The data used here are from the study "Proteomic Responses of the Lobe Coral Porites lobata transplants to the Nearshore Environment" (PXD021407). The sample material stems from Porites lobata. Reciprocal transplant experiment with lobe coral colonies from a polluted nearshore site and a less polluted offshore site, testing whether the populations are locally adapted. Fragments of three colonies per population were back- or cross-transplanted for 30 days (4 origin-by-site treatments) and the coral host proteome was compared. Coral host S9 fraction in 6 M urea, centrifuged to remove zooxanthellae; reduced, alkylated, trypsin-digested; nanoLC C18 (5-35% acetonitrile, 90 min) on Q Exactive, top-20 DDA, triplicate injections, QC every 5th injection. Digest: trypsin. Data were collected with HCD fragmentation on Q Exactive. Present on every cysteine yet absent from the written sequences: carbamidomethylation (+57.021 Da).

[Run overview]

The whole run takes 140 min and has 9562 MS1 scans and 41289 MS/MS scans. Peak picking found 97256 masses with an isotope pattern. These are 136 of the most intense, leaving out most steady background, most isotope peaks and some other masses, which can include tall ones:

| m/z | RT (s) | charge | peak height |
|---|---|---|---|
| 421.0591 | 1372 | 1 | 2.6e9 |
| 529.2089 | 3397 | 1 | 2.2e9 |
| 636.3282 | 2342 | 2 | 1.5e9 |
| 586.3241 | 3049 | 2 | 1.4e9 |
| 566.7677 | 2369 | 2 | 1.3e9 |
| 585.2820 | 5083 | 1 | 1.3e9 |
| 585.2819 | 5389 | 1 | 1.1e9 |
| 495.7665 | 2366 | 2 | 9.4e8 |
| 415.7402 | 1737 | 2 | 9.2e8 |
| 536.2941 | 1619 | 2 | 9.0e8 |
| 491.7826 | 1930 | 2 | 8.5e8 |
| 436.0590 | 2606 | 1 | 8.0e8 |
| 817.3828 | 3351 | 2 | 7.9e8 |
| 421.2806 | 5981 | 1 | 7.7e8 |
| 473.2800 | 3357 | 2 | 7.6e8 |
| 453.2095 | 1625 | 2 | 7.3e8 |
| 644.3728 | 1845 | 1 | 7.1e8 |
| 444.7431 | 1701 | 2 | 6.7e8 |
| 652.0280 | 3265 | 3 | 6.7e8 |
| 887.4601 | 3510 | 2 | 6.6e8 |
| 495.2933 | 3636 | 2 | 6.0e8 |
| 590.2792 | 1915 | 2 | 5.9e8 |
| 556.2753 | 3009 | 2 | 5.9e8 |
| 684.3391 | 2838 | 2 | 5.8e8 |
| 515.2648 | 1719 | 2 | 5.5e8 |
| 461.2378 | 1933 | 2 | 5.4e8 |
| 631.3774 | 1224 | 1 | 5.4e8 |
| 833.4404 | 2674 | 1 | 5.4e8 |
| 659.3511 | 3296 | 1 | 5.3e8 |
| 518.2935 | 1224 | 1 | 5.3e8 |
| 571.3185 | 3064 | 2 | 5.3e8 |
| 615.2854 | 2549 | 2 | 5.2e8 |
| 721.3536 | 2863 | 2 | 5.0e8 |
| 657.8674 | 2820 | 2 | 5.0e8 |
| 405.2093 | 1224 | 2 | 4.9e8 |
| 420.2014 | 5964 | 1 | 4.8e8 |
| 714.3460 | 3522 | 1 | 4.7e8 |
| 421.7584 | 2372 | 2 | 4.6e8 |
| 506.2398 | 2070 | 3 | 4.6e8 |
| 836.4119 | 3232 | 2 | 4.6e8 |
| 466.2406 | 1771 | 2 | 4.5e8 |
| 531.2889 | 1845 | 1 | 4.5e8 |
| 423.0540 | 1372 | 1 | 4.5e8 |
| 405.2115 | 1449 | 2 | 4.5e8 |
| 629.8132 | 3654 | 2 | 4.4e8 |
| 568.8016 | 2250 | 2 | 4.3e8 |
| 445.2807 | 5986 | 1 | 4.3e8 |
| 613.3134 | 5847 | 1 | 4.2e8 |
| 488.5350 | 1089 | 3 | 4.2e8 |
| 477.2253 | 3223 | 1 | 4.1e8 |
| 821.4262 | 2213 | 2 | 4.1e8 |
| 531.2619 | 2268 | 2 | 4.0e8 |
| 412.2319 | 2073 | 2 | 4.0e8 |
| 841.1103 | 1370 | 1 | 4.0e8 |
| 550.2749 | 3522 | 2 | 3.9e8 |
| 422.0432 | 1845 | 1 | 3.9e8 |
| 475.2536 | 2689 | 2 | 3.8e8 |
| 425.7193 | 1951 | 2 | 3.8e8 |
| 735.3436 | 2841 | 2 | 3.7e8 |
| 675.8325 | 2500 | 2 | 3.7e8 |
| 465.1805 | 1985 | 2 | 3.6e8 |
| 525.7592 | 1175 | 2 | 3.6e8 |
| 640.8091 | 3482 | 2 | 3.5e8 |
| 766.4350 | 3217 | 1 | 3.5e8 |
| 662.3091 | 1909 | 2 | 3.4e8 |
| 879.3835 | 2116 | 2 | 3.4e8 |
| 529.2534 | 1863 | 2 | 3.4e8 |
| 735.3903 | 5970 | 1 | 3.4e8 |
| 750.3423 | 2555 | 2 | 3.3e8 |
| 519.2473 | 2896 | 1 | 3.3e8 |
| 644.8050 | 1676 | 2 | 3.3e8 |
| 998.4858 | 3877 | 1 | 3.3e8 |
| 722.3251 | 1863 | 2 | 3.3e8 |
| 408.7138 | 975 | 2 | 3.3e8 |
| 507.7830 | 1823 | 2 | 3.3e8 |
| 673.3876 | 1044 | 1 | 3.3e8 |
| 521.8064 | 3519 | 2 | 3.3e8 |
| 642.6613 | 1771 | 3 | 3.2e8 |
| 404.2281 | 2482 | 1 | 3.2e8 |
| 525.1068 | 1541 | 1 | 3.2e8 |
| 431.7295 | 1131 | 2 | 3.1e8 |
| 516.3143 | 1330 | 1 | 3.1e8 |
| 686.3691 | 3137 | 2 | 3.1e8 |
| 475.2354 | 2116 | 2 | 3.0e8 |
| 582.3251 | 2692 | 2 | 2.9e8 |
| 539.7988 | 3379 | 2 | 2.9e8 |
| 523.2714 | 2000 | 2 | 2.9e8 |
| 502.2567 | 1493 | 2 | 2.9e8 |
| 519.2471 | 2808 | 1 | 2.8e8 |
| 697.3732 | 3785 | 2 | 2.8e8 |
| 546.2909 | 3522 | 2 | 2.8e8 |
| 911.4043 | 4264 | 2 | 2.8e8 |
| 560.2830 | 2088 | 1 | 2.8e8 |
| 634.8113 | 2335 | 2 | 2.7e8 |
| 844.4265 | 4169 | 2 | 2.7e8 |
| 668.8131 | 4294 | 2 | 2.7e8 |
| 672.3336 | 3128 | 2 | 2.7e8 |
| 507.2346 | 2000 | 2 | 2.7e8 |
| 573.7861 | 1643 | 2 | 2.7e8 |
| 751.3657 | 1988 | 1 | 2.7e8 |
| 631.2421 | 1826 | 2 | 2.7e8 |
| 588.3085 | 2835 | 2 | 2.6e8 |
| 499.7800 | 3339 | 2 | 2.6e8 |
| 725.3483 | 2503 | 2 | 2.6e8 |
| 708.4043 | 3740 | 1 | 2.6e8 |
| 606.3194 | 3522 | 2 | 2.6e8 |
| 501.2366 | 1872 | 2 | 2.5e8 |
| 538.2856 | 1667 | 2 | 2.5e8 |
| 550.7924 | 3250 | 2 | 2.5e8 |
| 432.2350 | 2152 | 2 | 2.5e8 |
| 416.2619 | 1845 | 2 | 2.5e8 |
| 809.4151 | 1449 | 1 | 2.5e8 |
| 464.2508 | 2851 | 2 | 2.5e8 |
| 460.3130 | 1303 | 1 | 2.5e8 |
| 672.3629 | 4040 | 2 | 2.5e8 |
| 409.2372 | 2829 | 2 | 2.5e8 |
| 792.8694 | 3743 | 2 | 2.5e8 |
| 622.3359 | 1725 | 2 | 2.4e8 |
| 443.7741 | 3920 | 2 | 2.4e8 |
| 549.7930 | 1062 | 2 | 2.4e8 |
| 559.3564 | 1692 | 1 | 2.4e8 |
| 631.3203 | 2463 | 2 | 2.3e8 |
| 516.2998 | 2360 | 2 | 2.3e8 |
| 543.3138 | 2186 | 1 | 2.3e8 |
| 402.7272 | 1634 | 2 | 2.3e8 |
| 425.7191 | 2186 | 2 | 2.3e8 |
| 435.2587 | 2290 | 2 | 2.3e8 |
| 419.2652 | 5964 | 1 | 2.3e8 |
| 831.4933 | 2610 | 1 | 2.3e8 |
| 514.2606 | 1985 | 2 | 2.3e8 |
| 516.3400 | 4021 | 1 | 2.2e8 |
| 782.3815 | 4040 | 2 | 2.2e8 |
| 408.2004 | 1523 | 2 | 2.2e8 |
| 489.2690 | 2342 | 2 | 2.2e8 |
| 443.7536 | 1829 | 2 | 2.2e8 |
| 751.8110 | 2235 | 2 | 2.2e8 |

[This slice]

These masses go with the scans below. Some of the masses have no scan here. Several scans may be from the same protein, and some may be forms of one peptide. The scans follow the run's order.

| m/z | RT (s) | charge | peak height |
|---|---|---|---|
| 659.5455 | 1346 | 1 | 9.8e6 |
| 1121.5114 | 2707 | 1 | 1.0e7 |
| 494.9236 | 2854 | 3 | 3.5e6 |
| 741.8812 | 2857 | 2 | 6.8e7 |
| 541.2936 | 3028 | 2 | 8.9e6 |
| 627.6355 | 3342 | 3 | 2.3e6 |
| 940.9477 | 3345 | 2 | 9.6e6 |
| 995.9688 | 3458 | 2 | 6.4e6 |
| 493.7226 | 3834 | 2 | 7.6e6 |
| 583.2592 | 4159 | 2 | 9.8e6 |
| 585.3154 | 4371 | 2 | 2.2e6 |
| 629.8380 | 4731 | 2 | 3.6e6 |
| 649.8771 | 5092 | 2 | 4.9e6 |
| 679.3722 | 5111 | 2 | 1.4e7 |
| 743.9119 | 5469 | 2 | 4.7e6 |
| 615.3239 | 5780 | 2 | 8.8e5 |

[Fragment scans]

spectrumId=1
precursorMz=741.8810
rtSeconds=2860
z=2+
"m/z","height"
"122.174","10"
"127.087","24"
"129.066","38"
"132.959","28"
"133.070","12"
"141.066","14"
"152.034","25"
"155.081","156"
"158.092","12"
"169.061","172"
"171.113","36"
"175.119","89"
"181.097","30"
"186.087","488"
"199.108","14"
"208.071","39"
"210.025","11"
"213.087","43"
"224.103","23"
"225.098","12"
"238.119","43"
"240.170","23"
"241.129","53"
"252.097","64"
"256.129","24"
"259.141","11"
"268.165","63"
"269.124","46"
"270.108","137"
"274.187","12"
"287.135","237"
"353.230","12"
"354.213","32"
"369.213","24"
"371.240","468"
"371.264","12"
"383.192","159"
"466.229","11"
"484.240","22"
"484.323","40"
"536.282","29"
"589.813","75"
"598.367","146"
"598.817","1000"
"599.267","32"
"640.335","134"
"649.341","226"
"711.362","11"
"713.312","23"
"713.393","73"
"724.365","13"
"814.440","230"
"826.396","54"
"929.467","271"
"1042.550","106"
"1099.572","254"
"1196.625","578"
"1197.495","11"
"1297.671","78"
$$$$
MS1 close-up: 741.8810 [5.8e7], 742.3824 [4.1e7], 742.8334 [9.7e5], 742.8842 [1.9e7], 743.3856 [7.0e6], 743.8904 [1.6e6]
Peaks accounted for: 175.119 y1 +R, 274.187 y2 +V, 371.240 y3 +P, 484.323 y4 +I, 598.367 y5 +N, 713.393 y6 +D, 814.440 y7 +T, 929.467 y8 +D, 1042.550 y9 +L, 1099.572 y10 +G, 1196.625 y11 +P, 598.817 y11++, 1297.671 y12 +T, 649.341 y12++, 186.087 b2 +GQ, 287.135 b3 +T, 353.230 y3-H2O, 354.213 y3-NH3, 589.813 y11-H2O++, 640.335 y12-H2O++, 169.061 b2-NH3, 269.124 b3-H2O, 270.108 b3-NH3, 536.282 b6-H2O, 158.092 a2, 259.141 a3, 127.087 int(PG-CO), 155.081 int(PG), 171.113 int(GL), 181.097 int(TP-H2O), 199.108 int(TP), 238.119 int(TPG-H2O), 256.129 int(TPG), 268.165 int(PGL), 369.213 int(TPGL), 383.192 int(PGLD), 484.240 int(PGLDT), 599.267 int(PGLDTD)
Candidate: GQTPGLDTDNIPVR
How sure: very strong, 99%
From: L-tryptophan decarboxylase PsiD-like domain-containing protein (PLOB_00030308, A0ABN8NVJ7)

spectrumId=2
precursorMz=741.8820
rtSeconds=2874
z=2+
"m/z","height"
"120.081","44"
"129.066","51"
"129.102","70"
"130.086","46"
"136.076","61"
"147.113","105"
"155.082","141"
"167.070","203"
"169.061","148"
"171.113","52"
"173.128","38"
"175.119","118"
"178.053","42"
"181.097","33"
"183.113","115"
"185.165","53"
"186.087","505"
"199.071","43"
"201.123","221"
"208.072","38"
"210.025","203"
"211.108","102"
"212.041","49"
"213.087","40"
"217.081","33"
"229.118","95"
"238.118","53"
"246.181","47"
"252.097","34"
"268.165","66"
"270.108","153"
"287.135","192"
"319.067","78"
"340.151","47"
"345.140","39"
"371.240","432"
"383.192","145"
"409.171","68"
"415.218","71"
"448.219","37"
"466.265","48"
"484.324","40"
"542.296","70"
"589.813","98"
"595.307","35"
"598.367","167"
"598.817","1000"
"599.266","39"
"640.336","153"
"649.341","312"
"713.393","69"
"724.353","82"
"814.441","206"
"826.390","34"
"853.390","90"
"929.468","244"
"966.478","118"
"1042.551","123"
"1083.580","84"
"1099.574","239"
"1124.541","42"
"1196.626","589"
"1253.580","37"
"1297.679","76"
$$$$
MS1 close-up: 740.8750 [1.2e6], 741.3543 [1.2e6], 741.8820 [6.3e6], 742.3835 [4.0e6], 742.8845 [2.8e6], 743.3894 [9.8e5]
The same precursor as scan 1 and at about the same time. Shared peaks include scan 1's y7, y8, y9, y10, y11, y11++, y12 and y12++.
Peaks accounted for: 175.119 y1 +R, 371.240 y3 +PV, 484.324 y4 +I, 598.367 y5 +N, 713.393 y6 +D, 814.441 y7 +T, 929.468 y8 +D, 1042.551 y9 +L, 1099.574 y10 +G, 1196.626 y11 +P, 598.817 y11++, 1297.679 y12 +T, 649.341 y12++, 186.087 b2 +GQ, 287.135 b3 +T, 589.813 y11-H2O++, 640.336 y12-H2O++, 169.061 b2-NH3, 270.108 b3-NH3, 155.082 int(PG), 171.113 int(GL), 199.071 int(DT-H2O), 201.123 int(LD-CO), 217.081 int(DT), 229.118 int(LD), 268.165 int(PGL), 383.192 int(PGLD), 599.266 int(PGLDTD)
Candidate: GQTPGLDTDNIPVR
How sure: very strong, 99%
From: L-tryptophan decarboxylase PsiD-like domain-containing protein (PLOB_00030308, A0ABN8NVJ7)

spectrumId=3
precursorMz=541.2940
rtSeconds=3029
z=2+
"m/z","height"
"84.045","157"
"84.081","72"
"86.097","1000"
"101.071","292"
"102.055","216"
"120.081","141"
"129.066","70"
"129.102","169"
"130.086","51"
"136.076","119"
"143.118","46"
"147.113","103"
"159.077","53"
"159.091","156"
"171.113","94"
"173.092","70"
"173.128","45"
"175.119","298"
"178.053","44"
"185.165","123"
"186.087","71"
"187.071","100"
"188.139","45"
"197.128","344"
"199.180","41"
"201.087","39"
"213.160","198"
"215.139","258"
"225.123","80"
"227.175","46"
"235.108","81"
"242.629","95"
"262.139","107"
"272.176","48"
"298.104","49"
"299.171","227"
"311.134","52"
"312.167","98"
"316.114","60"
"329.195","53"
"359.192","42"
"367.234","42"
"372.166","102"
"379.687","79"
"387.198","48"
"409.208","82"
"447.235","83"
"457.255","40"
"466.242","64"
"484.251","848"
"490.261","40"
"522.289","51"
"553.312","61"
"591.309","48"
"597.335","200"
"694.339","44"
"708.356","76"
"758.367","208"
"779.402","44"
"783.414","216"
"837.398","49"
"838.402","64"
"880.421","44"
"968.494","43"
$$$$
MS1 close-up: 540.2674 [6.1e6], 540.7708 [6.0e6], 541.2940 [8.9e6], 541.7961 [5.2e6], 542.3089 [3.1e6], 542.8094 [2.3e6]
Peaks accounted for: 175.119 y1 +R, 387.198 y3 +PD, 484.251 y4 +P, 242.629 y4++, 597.335 y5 +L, 783.414 y6 +W, 968.494 y8 +GQ, 171.113 b2 +IG, 299.171 b3 +Q, 466.242 y4-H2O, 447.235 y7-H2O++, 143.118 a2, 186.087 int(GQ), 372.166 int(GQW), 84.045 imm Q-NH3, 86.097 imm L/I, 101.071 imm Q, 159.091 imm W
Candidate: IGQWLPPDR
How sure: very strong, 99%
From: L-tryptophan decarboxylase PsiD-like domain-containing protein (PLOB_00030308, A0ABN8NVJ7)
Probably mixed in: EIEGELFDK, charge 2, m/z 540.27; its peaks: 147.113 y1, 262.139 y2, 409.208 y3, 522.289 y4, 708.356 y6, 837.398 y7

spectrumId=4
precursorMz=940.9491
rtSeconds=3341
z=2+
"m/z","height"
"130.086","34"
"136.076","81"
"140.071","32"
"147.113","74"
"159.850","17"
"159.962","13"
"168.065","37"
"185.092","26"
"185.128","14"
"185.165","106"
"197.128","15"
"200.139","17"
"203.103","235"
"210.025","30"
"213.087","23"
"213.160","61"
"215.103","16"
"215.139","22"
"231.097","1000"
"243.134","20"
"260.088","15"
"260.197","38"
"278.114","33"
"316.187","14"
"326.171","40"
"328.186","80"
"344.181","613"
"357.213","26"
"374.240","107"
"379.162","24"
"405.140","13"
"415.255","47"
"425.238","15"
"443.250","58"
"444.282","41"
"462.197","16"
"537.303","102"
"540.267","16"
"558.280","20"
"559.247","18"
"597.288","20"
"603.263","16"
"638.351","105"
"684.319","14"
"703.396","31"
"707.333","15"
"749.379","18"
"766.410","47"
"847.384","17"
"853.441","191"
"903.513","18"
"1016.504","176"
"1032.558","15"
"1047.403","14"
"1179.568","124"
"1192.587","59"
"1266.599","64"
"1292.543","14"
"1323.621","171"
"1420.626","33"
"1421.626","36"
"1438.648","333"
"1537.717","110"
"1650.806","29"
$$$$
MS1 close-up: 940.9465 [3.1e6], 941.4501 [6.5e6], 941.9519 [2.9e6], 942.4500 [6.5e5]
Peaks accounted for: 147.113 y1 +K, 260.197 y2 +I, 374.240 y3 +N, 537.303 y4 +Y, 638.351 y5 +T, 766.410 y6 +Q, 853.441 y7 +S, 1016.504 y8 +Y, 1179.568 y9 +Y, 1266.599 y10 +S, 1323.621 y11 +G, 1438.648 y12 +D, 1537.717 y13 +V, 1650.806 y14 +L, 231.097 b2 +TE, 344.181 b3 +L, 443.250 b4 +V, 558.280 b5 +D, 130.086 y1-NH3, 357.213 y3-NH3, 749.379 y6-NH3, 1420.626 y12-H2O, 1421.626 y12-NH3, 213.087 b2-H2O, 326.171 b3-H2O, 425.238 b4-H2O, 540.267 b5-H2O, 597.288 b6-H2O, 684.319 b7-H2O, 847.384 b8-H2O, 203.103 a2, 316.187 a3, 415.255 a4, 185.165 int(LV-CO), 213.160 int(LV), 215.103 int(VD), 215.139 int(EL-CO), 243.134 int(EL), 260.088 int(DGS), 278.114 int(YN), 328.186 int(LVD), 379.162 int(YSQ), 136.076 imm Y
Candidate: TELVDGSYYSQTYNIK
How sure: very strong, 99%
From: L-tryptophan decarboxylase PsiD-like domain-containing protein (PLOB_00030308, A0ABN8NVJ7)

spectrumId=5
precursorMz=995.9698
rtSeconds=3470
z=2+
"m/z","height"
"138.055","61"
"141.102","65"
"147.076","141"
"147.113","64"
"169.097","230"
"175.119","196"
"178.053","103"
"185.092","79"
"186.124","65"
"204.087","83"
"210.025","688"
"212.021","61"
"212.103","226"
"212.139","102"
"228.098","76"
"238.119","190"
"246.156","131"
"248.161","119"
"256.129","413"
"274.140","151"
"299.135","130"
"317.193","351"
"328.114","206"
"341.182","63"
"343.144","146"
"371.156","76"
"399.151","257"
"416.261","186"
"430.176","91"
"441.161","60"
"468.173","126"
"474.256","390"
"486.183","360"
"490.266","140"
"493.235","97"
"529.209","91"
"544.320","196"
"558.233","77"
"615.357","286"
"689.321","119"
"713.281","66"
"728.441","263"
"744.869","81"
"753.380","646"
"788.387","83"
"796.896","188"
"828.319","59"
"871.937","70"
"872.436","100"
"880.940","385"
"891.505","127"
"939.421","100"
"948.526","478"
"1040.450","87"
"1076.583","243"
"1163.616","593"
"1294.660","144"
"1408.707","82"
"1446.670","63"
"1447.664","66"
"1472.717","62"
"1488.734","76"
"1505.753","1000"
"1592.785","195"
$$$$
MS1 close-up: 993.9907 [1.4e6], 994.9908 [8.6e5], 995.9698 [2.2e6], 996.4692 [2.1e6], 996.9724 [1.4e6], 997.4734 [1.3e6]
Peaks accounted for: 175.119 y1 +R, 246.156 y2 +A, 317.193 y3 +A, 416.261 y4 +V, 544.320 y5 +Q, 615.357 y6 +A, 728.441 y7 +L, 891.505 y8 +Y, 948.526 y9 +G, 1076.583 y10 +Q, 1163.616 y11 +S, 1294.660 y12 +M, 1408.707 y13 +N, 1505.753 y14 +P, 753.380 y14++, 1592.785 y15 +S, 796.896 y15++, 880.940 y17++ +PA, 328.114 b3 +DDP, 399.151 b4 +A, 486.183 b5 +S, 828.319 b8 +PNM, 1488.734 y14-NH3, 744.869 y14-NH3++, 788.387 y15-NH3++, 871.937 y17-H2O++, 872.436 y17-NH3++, 468.173 b5-H2O, 371.156 a4, 141.102 int(PA-CO), 169.097 int(PA), 185.092 int(SP), 212.103 int(PN), 238.119 int(PAS-H2O), 256.129 int(PAS), 299.135 int(SPN), 343.144 int(PNM), 430.176 int(SPNM), 558.233 int(PNMSQ)
Candidate: DDPASPNMSQGYLAQVAAR
How sure: moderate, 65%
Close rivals: DDPASPNMSQGYIAQVAAR (very weak, 35%)
The I/L forms fit the peaks equally well.
From: L-tryptophan decarboxylase PsiD-like domain-containing protein (PLOB_00030308, A0ABN8NVJ7)

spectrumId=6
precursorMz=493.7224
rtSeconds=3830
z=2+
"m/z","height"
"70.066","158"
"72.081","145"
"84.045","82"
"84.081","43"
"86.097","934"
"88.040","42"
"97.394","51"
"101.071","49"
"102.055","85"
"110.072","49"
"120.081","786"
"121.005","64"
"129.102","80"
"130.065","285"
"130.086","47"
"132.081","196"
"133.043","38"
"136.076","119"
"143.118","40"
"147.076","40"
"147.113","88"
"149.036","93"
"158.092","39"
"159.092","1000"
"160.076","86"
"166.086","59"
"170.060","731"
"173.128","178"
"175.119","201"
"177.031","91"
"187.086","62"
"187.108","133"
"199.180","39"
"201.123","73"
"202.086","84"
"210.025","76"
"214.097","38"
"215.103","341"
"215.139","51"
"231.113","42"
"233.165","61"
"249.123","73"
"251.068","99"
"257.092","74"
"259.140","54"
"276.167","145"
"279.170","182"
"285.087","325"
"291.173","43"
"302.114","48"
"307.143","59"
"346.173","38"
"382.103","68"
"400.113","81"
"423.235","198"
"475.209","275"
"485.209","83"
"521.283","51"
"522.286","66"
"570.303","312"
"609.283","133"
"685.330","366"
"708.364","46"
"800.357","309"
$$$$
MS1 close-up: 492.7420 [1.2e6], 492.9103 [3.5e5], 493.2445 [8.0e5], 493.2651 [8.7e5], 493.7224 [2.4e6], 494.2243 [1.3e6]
Peaks accounted for: 175.119 y1 +R, 276.167 y2 +T, 423.235 y3 +F, 570.303 y4 +F, 685.330 y5 +D, 800.357 y6 +D, 302.114 b2 +WD, 158.092 y1-NH3, 259.140 y2-NH3, 485.209 p-NH3++, 88.040 imm D, 120.081 imm F, 159.092 imm W
Candidate: WDDFFTR
How sure: very strong, 99%
From: L-tryptophan decarboxylase PsiD-like domain-containing protein (PLOB_00030308, A0ABN8NVJ7)

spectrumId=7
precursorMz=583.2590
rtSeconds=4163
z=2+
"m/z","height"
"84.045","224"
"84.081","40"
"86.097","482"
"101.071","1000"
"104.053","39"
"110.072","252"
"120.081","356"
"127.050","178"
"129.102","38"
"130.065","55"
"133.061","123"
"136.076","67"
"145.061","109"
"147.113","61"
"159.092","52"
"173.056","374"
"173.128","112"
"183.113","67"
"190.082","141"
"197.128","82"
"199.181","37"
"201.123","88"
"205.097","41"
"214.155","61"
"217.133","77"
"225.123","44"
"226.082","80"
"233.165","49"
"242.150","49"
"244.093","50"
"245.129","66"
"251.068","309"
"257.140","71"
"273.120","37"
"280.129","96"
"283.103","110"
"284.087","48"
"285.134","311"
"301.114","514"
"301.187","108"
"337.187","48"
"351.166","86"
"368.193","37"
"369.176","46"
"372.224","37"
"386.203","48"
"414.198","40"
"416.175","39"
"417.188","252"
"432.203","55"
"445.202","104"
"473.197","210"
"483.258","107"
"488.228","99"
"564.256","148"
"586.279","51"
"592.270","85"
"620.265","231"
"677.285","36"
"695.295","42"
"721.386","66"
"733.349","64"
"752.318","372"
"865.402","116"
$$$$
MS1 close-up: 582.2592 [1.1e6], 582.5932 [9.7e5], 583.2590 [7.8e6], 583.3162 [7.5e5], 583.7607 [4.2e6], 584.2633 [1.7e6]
Peaks accounted for: 133.061 y2 +GG, 280.129 y3 +F, 417.188 y4 +H, 564.256 y5 +F, 695.295 y6 +M, 752.318 y7 +G, 865.402 y8 +L, 173.056 b2 +GD, 301.114 b3 +Q, 414.198 b4 +L, 283.103 b3-H2O, 284.087 b3-NH3, 145.061 a2, 273.120 a3, 386.203 a4, 205.097 int(FG), 214.155 int(QL-CO), 242.150 int(QL), 244.093 int(DQ), 257.140 int(FH-CO), 285.134 int(FH), 416.175 int(MFH), 432.203 int(FHF), 473.197 int(GMFH), 84.045 imm Q-NH3, 86.097 imm L/I, 101.071 imm Q, 104.053 imm M, 110.072 imm H, 120.081 imm F
Candidate: GDQLGMFHFGG
How sure: very strong, 99%
From: L-tryptophan decarboxylase PsiD-like domain-containing protein (PLOB_00030308, A0ABN8NVJ7)

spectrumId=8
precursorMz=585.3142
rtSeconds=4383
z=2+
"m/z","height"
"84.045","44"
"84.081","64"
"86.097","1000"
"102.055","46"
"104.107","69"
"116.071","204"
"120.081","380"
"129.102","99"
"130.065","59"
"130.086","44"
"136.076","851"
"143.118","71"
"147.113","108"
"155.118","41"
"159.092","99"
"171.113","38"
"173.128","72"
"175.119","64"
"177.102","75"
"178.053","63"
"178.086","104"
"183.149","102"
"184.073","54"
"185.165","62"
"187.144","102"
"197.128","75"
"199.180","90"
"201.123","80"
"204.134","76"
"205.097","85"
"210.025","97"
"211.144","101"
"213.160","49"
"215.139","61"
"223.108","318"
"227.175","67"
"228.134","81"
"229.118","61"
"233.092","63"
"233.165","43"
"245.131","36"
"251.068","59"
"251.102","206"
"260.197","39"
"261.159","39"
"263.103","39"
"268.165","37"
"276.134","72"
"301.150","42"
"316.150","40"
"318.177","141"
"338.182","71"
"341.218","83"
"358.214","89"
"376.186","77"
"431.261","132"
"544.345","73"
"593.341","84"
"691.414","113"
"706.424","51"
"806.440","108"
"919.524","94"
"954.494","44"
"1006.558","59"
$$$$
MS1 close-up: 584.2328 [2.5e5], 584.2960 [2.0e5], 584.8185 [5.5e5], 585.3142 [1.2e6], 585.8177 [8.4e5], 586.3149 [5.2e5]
Peaks accounted for: 147.113 y1 +K, 204.134 y2 +G, 318.177 y3 +N, 431.261 y4 +L, 544.345 y5 +I, 691.414 y6 +F, 806.440 y7 +D, 919.524 y8 +L, 1006.558 y9 +S, 251.102 b2 +YS, 129.102 y1-H2O, 130.086 y1-NH3, 301.150 y3-NH3, 233.092 b2-H2O, 223.108 a2, 173.128 int(SL-CO), 199.180 int(IL-CO), 201.123 int(SL), 227.175 int(IL), 228.134 int(LN), 229.118 int(LD), 233.165 int(FI-CO), 261.159 int(FI), 263.103 int(DF), 316.150 int(SLD), 341.218 int(ILN), 376.186 int(LDF), 84.081 imm K-NH3, 86.097 imm L/I, 120.081 imm F, 136.076 imm Y
Candidate: YSLDFILNGK
How sure: very strong, 99%
From: a variant or close relative of L-tryptophan decarboxylase PsiD-like domain-containing protein (PLOB_00030308, A0ABN8NVJ7)

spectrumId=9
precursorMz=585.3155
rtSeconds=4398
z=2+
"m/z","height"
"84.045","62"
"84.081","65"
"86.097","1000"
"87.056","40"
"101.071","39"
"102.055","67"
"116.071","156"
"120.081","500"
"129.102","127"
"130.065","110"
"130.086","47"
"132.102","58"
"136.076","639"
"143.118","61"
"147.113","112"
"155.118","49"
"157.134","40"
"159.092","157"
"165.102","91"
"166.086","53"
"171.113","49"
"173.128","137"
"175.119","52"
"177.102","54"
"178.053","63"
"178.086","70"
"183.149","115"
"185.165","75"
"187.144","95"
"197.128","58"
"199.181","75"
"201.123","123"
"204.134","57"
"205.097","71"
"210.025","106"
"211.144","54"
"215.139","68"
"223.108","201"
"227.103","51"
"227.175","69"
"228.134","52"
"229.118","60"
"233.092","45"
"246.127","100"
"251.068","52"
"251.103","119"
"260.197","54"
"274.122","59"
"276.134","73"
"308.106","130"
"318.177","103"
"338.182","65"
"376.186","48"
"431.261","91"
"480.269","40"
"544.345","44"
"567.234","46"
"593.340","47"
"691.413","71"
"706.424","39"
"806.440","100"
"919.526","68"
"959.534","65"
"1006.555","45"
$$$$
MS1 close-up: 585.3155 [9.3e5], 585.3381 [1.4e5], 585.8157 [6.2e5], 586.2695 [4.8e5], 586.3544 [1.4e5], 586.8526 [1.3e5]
Same precursor as scan 8 and at about the same time. Shared peaks include that scan's y2, y3, y4, y5, y6, y7, y8 and y9.
Peaks accounted for: 147.113 y1 +K, 204.134 y2 +G, 318.177 y3 +N, 431.261 y4 +L, 544.345 y5 +I, 691.413 y6 +F, 806.440 y7 +D, 919.526 y8 +L, 1006.555 y9 +S, 251.103 b2 +YS, 129.102 y1-H2O, 130.086 y1-NH3, 233.092 b2-H2O, 223.108 a2, 173.128 int(SL-CO), 199.181 int(IL-CO), 201.123 int(SL), 227.175 int(IL), 228.134 int(LN), 229.118 int(LD), 376.186 int(LDF), 84.081 imm K-NH3, 86.097 imm L/I, 87.056 imm N, 120.081 imm F, 136.076 imm Y
Candidate: YSLDFILNGK
How sure: very strong, 99%
From: a variant or close relative of L-tryptophan decarboxylase PsiD-like domain-containing protein (PLOB_00030308, A0ABN8NVJ7)

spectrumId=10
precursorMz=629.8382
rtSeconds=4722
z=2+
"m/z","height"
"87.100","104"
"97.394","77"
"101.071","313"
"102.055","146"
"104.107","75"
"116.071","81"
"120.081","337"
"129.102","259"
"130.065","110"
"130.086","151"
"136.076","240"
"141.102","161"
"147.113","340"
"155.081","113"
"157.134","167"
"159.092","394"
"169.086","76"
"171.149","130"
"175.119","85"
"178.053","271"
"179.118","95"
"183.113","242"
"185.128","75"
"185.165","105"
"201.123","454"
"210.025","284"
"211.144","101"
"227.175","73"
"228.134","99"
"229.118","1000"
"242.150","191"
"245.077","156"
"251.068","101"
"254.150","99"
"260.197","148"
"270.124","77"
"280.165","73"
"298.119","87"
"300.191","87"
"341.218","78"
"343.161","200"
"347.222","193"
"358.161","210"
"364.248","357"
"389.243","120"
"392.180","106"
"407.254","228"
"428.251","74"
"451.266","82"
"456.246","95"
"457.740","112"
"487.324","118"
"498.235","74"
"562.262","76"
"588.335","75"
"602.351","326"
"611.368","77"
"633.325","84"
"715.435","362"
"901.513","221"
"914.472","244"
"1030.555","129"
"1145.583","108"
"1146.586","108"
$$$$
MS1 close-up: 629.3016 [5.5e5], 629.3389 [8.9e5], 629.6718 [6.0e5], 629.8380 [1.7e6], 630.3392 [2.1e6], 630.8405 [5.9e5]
Peaks accounted for: 147.113 y1 +K, 260.197 y2 +I, 487.324 y4 +NL, 602.351 y5 +D, 715.435 y6 +L, 901.513 y7 +W, 1030.555 y8 +E, 1145.583 y9 +D, 229.118 b2 +LD, 358.161 b3 +E, 129.102 y1-H2O, 130.086 y1-NH3, 201.123 a2, 341.218 int(NLI), 343.161 int(LDN), 456.246 int(LDNL), 102.055 imm E, 159.092 imm W, 1146.586 y9 13C
Candidate: LDEWLDNLIK
How sure: very strong, 99%
From: a variant or close relative of L-tryptophan decarboxylase PsiD-like domain-containing protein (PLOB_00030308, A0ABN8NVJ7)

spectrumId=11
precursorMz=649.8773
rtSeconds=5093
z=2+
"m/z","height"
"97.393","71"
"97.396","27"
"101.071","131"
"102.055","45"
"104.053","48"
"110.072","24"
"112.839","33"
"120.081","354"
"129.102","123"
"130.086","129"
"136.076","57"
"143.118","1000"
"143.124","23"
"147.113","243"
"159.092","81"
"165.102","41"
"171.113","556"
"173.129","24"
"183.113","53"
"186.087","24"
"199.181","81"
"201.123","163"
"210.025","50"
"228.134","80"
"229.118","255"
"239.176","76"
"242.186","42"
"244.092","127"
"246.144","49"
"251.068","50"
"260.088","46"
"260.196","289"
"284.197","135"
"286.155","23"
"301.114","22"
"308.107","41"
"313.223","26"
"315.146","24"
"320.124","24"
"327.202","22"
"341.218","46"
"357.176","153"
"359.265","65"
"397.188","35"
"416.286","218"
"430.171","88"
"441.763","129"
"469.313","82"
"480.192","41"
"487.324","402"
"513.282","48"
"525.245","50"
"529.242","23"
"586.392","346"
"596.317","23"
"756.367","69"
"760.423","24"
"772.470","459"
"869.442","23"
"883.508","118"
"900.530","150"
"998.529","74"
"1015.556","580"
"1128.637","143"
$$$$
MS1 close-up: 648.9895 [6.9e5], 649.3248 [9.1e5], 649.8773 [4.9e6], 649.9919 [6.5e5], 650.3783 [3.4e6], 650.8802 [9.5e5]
Peaks accounted for: 147.113 y1 +K, 260.196 y2 +I, 359.265 y3 +V, 416.286 y4 +G, 487.324 y5 +A, 586.392 y6 +V, 772.470 y7 +W, 900.530 y8 +Q, 1015.556 y9 +D, 1128.637 y10 +I, 171.113 b2 +GI, 284.197 b3 +I, 129.102 y1-H2O, 130.086 y1-NH3, 242.186 y2-H2O, 883.508 y8-NH3, 998.529 y9-NH3, 143.118 a2, 201.123 int(ID-CO), 228.134 int(VAG), 229.118 int(ID), 244.092 int(DQ), 286.155 int(WV), 315.146 int(QW), 327.202 int(VAGV), 341.218 int(AGVI), 357.176 int(IDQ), 430.171 int(DQW), 529.242 int(DQWV), 101.071 imm Q, 159.092 imm W
Candidate: GIIDQWVAGVIK
How sure: very strong, 99%
From: L-tryptophan decarboxylase PsiD-like domain-containing protein (PLOB_00030308, A0ABN8NVJ7)

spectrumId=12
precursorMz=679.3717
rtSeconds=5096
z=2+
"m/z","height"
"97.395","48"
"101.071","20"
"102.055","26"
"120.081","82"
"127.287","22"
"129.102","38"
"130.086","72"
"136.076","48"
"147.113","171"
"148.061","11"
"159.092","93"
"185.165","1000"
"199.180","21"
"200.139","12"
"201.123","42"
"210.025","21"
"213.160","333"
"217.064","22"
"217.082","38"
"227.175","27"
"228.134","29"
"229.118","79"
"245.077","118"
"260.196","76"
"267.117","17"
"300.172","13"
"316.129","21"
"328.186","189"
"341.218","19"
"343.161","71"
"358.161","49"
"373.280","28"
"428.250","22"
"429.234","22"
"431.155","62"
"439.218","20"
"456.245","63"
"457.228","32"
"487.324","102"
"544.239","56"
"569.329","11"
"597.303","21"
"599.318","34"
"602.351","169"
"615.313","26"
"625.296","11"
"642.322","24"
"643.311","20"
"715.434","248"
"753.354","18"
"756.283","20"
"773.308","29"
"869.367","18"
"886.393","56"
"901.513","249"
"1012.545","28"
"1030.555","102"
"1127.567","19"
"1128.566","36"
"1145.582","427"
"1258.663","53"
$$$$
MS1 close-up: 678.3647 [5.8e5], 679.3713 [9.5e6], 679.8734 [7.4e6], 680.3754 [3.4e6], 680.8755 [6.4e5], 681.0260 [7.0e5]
Compared with scan 10, this peptide measures about 99.07 Da heavier. Recurring here: that scan's y1, y2, y4, y5, y6, y7, y8 and y9. Moved by the same mass: scan 10's b2 to 328.186 (b3 here), b3 to 457.228 (b4 here).
Peaks accounted for: 147.113 y1 +K, 260.196 y2 +I, 373.280 y3 +L, 487.324 y4 +N, 602.351 y5 +D, 715.434 y6 +L, 901.513 y7 +W, 1030.555 y8 +E, 1145.582 y9 +D, 1258.663 y10 +L, 213.160 b2 +VL, 328.186 b3 +D, 457.228 b4 +E, 643.311 b5 +W, 129.102 y1-H2O, 130.086 y1-NH3, 1012.545 y8-H2O, 1127.567 y9-H2O, 1128.566 y9-NH3, 439.218 b4-H2O, 625.296 b5-H2O, 185.165 a2, 429.234 a4, 615.313 a5, 199.180 int(LI-CO), 200.139 int(NL-CO), 201.123 int(LD-CO), 217.082 int(DE-CO), 227.175 int(LI), 228.134 int(NL), 229.118 int(LD), 245.077 int(DE), 300.172 int(WL), 316.129 int(EW), 341.218 int(NLI), 343.161 int(LDN), 358.161 int(LDE), 431.155 int(DEW), 456.245 int(LDNL), 544.239 int(LDEW), 102.055 imm E, 159.092 imm W
Candidate: VLDEWLDNLIK
How sure: very strong, 99%
From: a variant or close relative of L-tryptophan decarboxylase PsiD-like domain-containing protein (PLOB_00030308, A0ABN8NVJ7)

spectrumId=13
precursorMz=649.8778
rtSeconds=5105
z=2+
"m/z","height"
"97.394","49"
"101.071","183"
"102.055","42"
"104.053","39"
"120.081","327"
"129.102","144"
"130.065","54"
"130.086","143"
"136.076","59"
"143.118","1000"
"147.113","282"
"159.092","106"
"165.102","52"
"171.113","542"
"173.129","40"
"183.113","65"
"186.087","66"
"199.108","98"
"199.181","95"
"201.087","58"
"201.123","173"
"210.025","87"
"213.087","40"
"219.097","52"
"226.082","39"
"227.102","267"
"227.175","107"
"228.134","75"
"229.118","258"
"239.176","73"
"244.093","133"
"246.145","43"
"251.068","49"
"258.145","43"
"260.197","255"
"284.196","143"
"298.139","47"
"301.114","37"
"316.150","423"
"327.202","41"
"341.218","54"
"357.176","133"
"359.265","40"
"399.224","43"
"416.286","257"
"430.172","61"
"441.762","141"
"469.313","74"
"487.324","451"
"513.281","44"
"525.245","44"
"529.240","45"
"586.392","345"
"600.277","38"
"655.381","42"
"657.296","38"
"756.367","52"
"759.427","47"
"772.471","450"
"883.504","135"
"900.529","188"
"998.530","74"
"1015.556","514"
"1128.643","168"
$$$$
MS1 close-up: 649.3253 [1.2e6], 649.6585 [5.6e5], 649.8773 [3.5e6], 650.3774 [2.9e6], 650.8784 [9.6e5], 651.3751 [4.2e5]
The same precursor as scan 11 and at about the same time. Recurring here: that scan's y3, y4, y5, y6, y7, y8, y9 and y10.
Peaks accounted for: 147.113 y1 +K, 260.197 y2 +I, 359.265 y3 +V, 416.286 y4 +G, 487.324 y5 +A, 586.392 y6 +V, 772.471 y7 +W, 900.529 y8 +Q, 1015.556 y9 +D, 1128.643 y10 +I, 171.113 b2 +GI, 284.196 b3 +I, 399.224 b4 +D, 129.102 y1-H2O, 130.086 y1-NH3, 883.504 y8-NH3, 998.530 y9-NH3, 143.118 a2, 199.181 int(II-CO), 201.123 int(ID-CO), 227.175 int(II), 228.134 int(VAG), 229.118 int(ID), 244.093 int(DQ), 327.202 int(VAGV), 341.218 int(AGVI), 357.176 int(IDQ), 430.172 int(DQW), 529.240 int(DQWV), 101.071 imm Q, 159.092 imm W
Candidate: GIIDQWVAGVIK
How sure: very strong, 99%
From: L-tryptophan decarboxylase PsiD-like domain-containing protein (PLOB_00030308, A0ABN8NVJ7)

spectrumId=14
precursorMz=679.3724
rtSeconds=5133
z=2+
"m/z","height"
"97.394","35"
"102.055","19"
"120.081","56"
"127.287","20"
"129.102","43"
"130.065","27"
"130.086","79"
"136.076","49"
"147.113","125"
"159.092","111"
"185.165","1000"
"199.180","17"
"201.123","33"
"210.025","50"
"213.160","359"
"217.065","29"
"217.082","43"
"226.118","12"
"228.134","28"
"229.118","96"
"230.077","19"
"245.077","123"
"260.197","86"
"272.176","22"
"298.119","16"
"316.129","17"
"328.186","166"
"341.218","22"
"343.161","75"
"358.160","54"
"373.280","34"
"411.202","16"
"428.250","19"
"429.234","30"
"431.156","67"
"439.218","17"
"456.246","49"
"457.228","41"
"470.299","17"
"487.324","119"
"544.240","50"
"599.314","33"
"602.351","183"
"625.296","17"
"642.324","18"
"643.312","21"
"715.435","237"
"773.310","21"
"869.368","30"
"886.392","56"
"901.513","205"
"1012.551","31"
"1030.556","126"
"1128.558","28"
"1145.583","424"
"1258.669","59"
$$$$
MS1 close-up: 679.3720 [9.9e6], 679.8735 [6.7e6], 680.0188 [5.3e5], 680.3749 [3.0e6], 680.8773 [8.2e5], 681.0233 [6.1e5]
Same precursor as scan 12. Recurring here: scan 12's y3, y4, y5, y6, y7, y8, y9 and y10.
Peaks accounted for: 147.113 y1 +K, 260.197 y2 +I, 373.280 y3 +L, 487.324 y4 +N, 602.351 y5 +D, 715.435 y6 +L, 901.513 y7 +W, 1030.556 y8 +E, 1145.583 y9 +D, 1258.669 y10 +L, 213.160 b2 +VL, 328.186 b3 +D, 457.228 b4 +E, 643.312 b5 +W, 129.102 y1-H2O, 130.086 y1-NH3, 470.299 y4-NH3, 1012.551 y8-H2O, 1128.558 y9-NH3, 439.218 b4-H2O, 625.296 b5-H2O, 185.165 a2, 429.234 a4, 201.123 int(LD-CO), 217.082 int(DE-CO), 228.134 int(NL), 229.118 int(LD), 230.077 int(DN), 245.077 int(DE), 298.119 int(EW-H2O), 316.129 int(EW), 341.218 int(NLI), 343.161 int(LDN), 358.160 int(LDE), 431.156 int(DEW), 456.246 int(LDNL), 544.240 int(LDEW), 102.055 imm E, 159.092 imm W
Candidate: VLDEWLDNLIK
How sure: very strong, 99%
From: a variant or close relative of L-tryptophan decarboxylase PsiD-like domain-containing protein (PLOB_00030308, A0ABN8NVJ7)

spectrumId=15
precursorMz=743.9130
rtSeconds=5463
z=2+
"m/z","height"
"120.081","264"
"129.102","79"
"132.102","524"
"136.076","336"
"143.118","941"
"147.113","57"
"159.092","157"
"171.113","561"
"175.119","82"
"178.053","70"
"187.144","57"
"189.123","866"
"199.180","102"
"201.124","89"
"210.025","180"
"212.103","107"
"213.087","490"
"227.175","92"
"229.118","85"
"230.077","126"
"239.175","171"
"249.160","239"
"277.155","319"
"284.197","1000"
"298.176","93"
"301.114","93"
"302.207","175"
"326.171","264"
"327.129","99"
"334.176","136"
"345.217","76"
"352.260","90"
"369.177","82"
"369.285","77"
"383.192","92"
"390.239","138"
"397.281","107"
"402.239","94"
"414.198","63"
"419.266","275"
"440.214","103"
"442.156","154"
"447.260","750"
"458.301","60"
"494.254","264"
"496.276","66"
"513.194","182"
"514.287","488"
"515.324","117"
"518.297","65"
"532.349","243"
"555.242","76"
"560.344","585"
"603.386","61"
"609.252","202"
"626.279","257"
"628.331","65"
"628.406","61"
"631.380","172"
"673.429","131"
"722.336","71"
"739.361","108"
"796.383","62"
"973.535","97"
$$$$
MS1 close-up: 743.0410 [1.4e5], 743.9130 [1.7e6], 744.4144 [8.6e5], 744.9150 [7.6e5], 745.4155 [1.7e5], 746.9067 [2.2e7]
Peaks accounted for: 132.102 y1 +L, 189.123 y2 +G, 302.207 y3 +I, 514.287 y5 +PD, 628.331 y6 +N, 171.113 b2 +GI, 284.197 b3 +I, 447.260 b4 +Y, 560.344 b5 +I, 673.429 b6 +L, 973.535 b9 +ADN, 496.276 y5-H2O, 796.383 y8-H2O, 143.118 a2, 419.266 a4, 532.349 a5, 199.180 int(II-CO), 201.124 int(DI-CO), 212.103 int(NP), 213.087 int(PD), 227.175 int(II), 229.118 int(DI), 230.077 int(DN), 249.160 int(IY-CO), 277.155 int(IY), 301.114 int(ADN), 326.171 int(PDI), 327.129 int(DNP), 383.192 int(PDIG), 390.239 int(IIY), 414.198 int(LADN), 440.214 int(NPDI), 442.156 int(DNPD), 136.076 imm Y
Candidate: GIIYILADNPDIGL
How sure: very strong, 99%
From: L-tryptophan decarboxylase PsiD-like domain-containing protein (PLOB_00030308, A0ABN8NVJ7)

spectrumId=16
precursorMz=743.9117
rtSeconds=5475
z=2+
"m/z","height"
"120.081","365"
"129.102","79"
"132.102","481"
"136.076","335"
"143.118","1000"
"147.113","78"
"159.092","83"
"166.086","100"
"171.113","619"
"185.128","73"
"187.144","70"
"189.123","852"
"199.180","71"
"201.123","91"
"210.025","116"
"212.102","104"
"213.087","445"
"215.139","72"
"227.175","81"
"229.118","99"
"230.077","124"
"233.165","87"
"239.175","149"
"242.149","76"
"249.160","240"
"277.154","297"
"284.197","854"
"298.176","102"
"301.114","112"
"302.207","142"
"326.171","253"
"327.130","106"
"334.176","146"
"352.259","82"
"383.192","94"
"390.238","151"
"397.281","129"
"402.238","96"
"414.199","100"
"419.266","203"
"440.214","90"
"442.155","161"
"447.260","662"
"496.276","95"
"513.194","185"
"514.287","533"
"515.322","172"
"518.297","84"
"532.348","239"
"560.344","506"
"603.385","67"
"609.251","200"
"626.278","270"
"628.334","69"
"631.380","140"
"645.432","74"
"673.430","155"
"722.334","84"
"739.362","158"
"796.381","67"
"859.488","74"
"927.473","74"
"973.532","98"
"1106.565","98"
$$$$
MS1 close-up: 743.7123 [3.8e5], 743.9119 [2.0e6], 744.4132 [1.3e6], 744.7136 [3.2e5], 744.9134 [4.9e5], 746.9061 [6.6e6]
The same precursor as scan 15 and at about the same time. The peaks in common include scan 15's b5, b6, b9, y1, y2, y3, y5 and y6.
Peaks accounted for: 132.102 y1 +L, 189.123 y2 +G, 302.207 y3 +I, 514.287 y5 +PD, 628.334 y6 +N, 927.473 y9 +LAD, 171.113 b2 +GI, 284.197 b3 +I, 447.260 b4 +Y, 560.344 b5 +I, 673.430 b6 +L, 859.488 b8 +AD, 973.532 b9 +N, 496.276 y5-H2O, 796.381 y8-H2O, 143.118 a2, 419.266 a4, 532.348 a5, 645.432 a6, 185.128 int(LA), 199.180 int(II-CO), 201.123 int(DI-CO), 212.102 int(NP), 213.087 int(PD), 227.175 int(II), 229.118 int(DI), 230.077 int(DN), 249.160 int(IY-CO), 277.154 int(IY), 301.114 int(ADN), 326.171 int(PDI), 327.130 int(DNP), 383.192 int(PDIG), 390.238 int(IIY), 414.199 int(LADN), 440.214 int(NPDI), 442.155 int(DNPD), 136.076 imm Y
Candidate: GIIYILADNPDIGL
How sure: very strong, 99%
From: L-tryptophan decarboxylase PsiD-like domain-containing protein (PLOB_00030308, A0ABN8NVJ7)

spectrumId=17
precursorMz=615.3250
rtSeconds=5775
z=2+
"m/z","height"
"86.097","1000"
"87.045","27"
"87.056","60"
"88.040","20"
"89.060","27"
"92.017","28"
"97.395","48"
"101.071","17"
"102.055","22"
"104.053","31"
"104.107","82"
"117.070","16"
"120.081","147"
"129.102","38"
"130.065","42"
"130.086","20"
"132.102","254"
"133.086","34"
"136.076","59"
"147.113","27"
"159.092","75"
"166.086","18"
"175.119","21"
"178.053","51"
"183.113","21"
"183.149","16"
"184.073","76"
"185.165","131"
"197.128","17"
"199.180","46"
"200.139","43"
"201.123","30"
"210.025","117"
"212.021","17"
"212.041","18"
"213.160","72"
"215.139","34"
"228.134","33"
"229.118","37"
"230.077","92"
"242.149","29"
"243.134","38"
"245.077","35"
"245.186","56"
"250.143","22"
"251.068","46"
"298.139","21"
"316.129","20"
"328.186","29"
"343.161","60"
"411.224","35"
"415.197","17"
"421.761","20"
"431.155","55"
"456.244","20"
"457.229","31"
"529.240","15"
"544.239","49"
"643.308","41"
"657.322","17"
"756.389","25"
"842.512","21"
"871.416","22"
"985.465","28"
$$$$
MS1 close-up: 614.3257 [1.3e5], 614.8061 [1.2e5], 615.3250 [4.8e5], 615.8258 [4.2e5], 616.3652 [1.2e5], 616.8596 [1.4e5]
Compared with scan 12, this peptide measures about 128.09 Da lighter. The peaks in common include that scan's b2, b3, b4 and b5. Shifted by that mass: that scan's y2 to 132.102 (y1 here), y3 to 245.186 (y2 here).
Peaks accounted for: 132.102 y1 +I, 245.186 y2 +L, 213.160 b2 +VL, 328.186 b3 +D, 457.229 b4 +E, 643.308 b5 +W, 756.389 b6 +L, 871.416 b7 +D, 985.465 b8 +N, 456.244 y4-H2O, 185.165 a2, 200.139 int(NL-CO), 201.123 int(LD-CO), 228.134 int(NL), 229.118 int(LD), 230.077 int(DN), 245.077 int(DE), 316.129 int(EW), 343.161 int(LDN), 415.197 int(WLD), 431.155 int(DEW), 529.240 int(WLDN), 544.239 int(LDEW), 86.097 imm L/I, 87.056 imm N, 88.040 imm D, 102.055 imm E, 159.092 imm W
Candidate: VLDEWLDNLI
How sure: very strong, 99%
From: a variant or close relative of L-tryptophan decarboxylase PsiD-like domain-containing protein (PLOB_00030308, A0ABN8NVJ7)

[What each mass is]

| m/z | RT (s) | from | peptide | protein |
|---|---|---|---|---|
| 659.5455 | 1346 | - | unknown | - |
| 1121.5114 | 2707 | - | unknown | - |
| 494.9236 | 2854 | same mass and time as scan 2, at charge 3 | GQTPGLDTDNIPVR | L-tryptophan decarboxylase PsiD-like domain-containing protein (A0ABN8NVJ7) |
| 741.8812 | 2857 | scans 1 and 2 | GQTPGLDTDNIPVR | L-tryptophan decarboxylase PsiD-like domain-containing protein (A0ABN8NVJ7) |
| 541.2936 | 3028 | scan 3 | IGQWLPPDR | L-tryptophan decarboxylase PsiD-like domain-containing protein (A0ABN8NVJ7) |
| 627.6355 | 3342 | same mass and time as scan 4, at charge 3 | TELVDGSYYSQTYNIK | L-tryptophan decarboxylase PsiD-like domain-containing protein (A0ABN8NVJ7) |
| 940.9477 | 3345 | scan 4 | TELVDGSYYSQTYNIK | L-tryptophan decarboxylase PsiD-like domain-containing protein (A0ABN8NVJ7) |
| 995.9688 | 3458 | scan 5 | DDPASPNMSQGYLAQVAAR (I or L uncertain) | L-tryptophan decarboxylase PsiD-like domain-containing protein (A0ABN8NVJ7) |
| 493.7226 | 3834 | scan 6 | WDDFFTR | L-tryptophan decarboxylase PsiD-like domain-containing protein (A0ABN8NVJ7) |
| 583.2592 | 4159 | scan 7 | GDQLGMFHFGG | L-tryptophan decarboxylase PsiD-like domain-containing protein (A0ABN8NVJ7) |
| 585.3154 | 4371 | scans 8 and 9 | YSLDFILNGK | a variant or close relative of L-tryptophan decarboxylase PsiD-like domain-containing protein (A0ABN8NVJ7) |
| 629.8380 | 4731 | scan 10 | LDEWLDNLIK | a variant or close relative of L-tryptophan decarboxylase PsiD-like domain-containing protein (A0ABN8NVJ7) |
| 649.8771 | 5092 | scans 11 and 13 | GIIDQWVAGVIK | L-tryptophan decarboxylase PsiD-like domain-containing protein (A0ABN8NVJ7) |
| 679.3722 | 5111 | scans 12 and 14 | VLDEWLDNLIK | a variant or close relative of L-tryptophan decarboxylase PsiD-like domain-containing protein (A0ABN8NVJ7) |
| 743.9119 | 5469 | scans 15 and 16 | GIIYILADNPDIGL | L-tryptophan decarboxylase PsiD-like domain-containing protein (A0ABN8NVJ7) |
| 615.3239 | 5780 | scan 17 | VLDEWLDNLI | a variant or close relative of L-tryptophan decarboxylase PsiD-like domain-containing protein (A0ABN8NVJ7) |

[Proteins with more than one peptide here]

- Scans 1, 2, 3, 4, 5, 6, 7, 8, 9, 10, 11, 12, 13, 14, 15, 16 and 17: 12 peptides of L-tryptophan decarboxylase PsiD-like domain-containing protein (PLOB_00030308, A0ABN8NVJ7) or of its close relatives.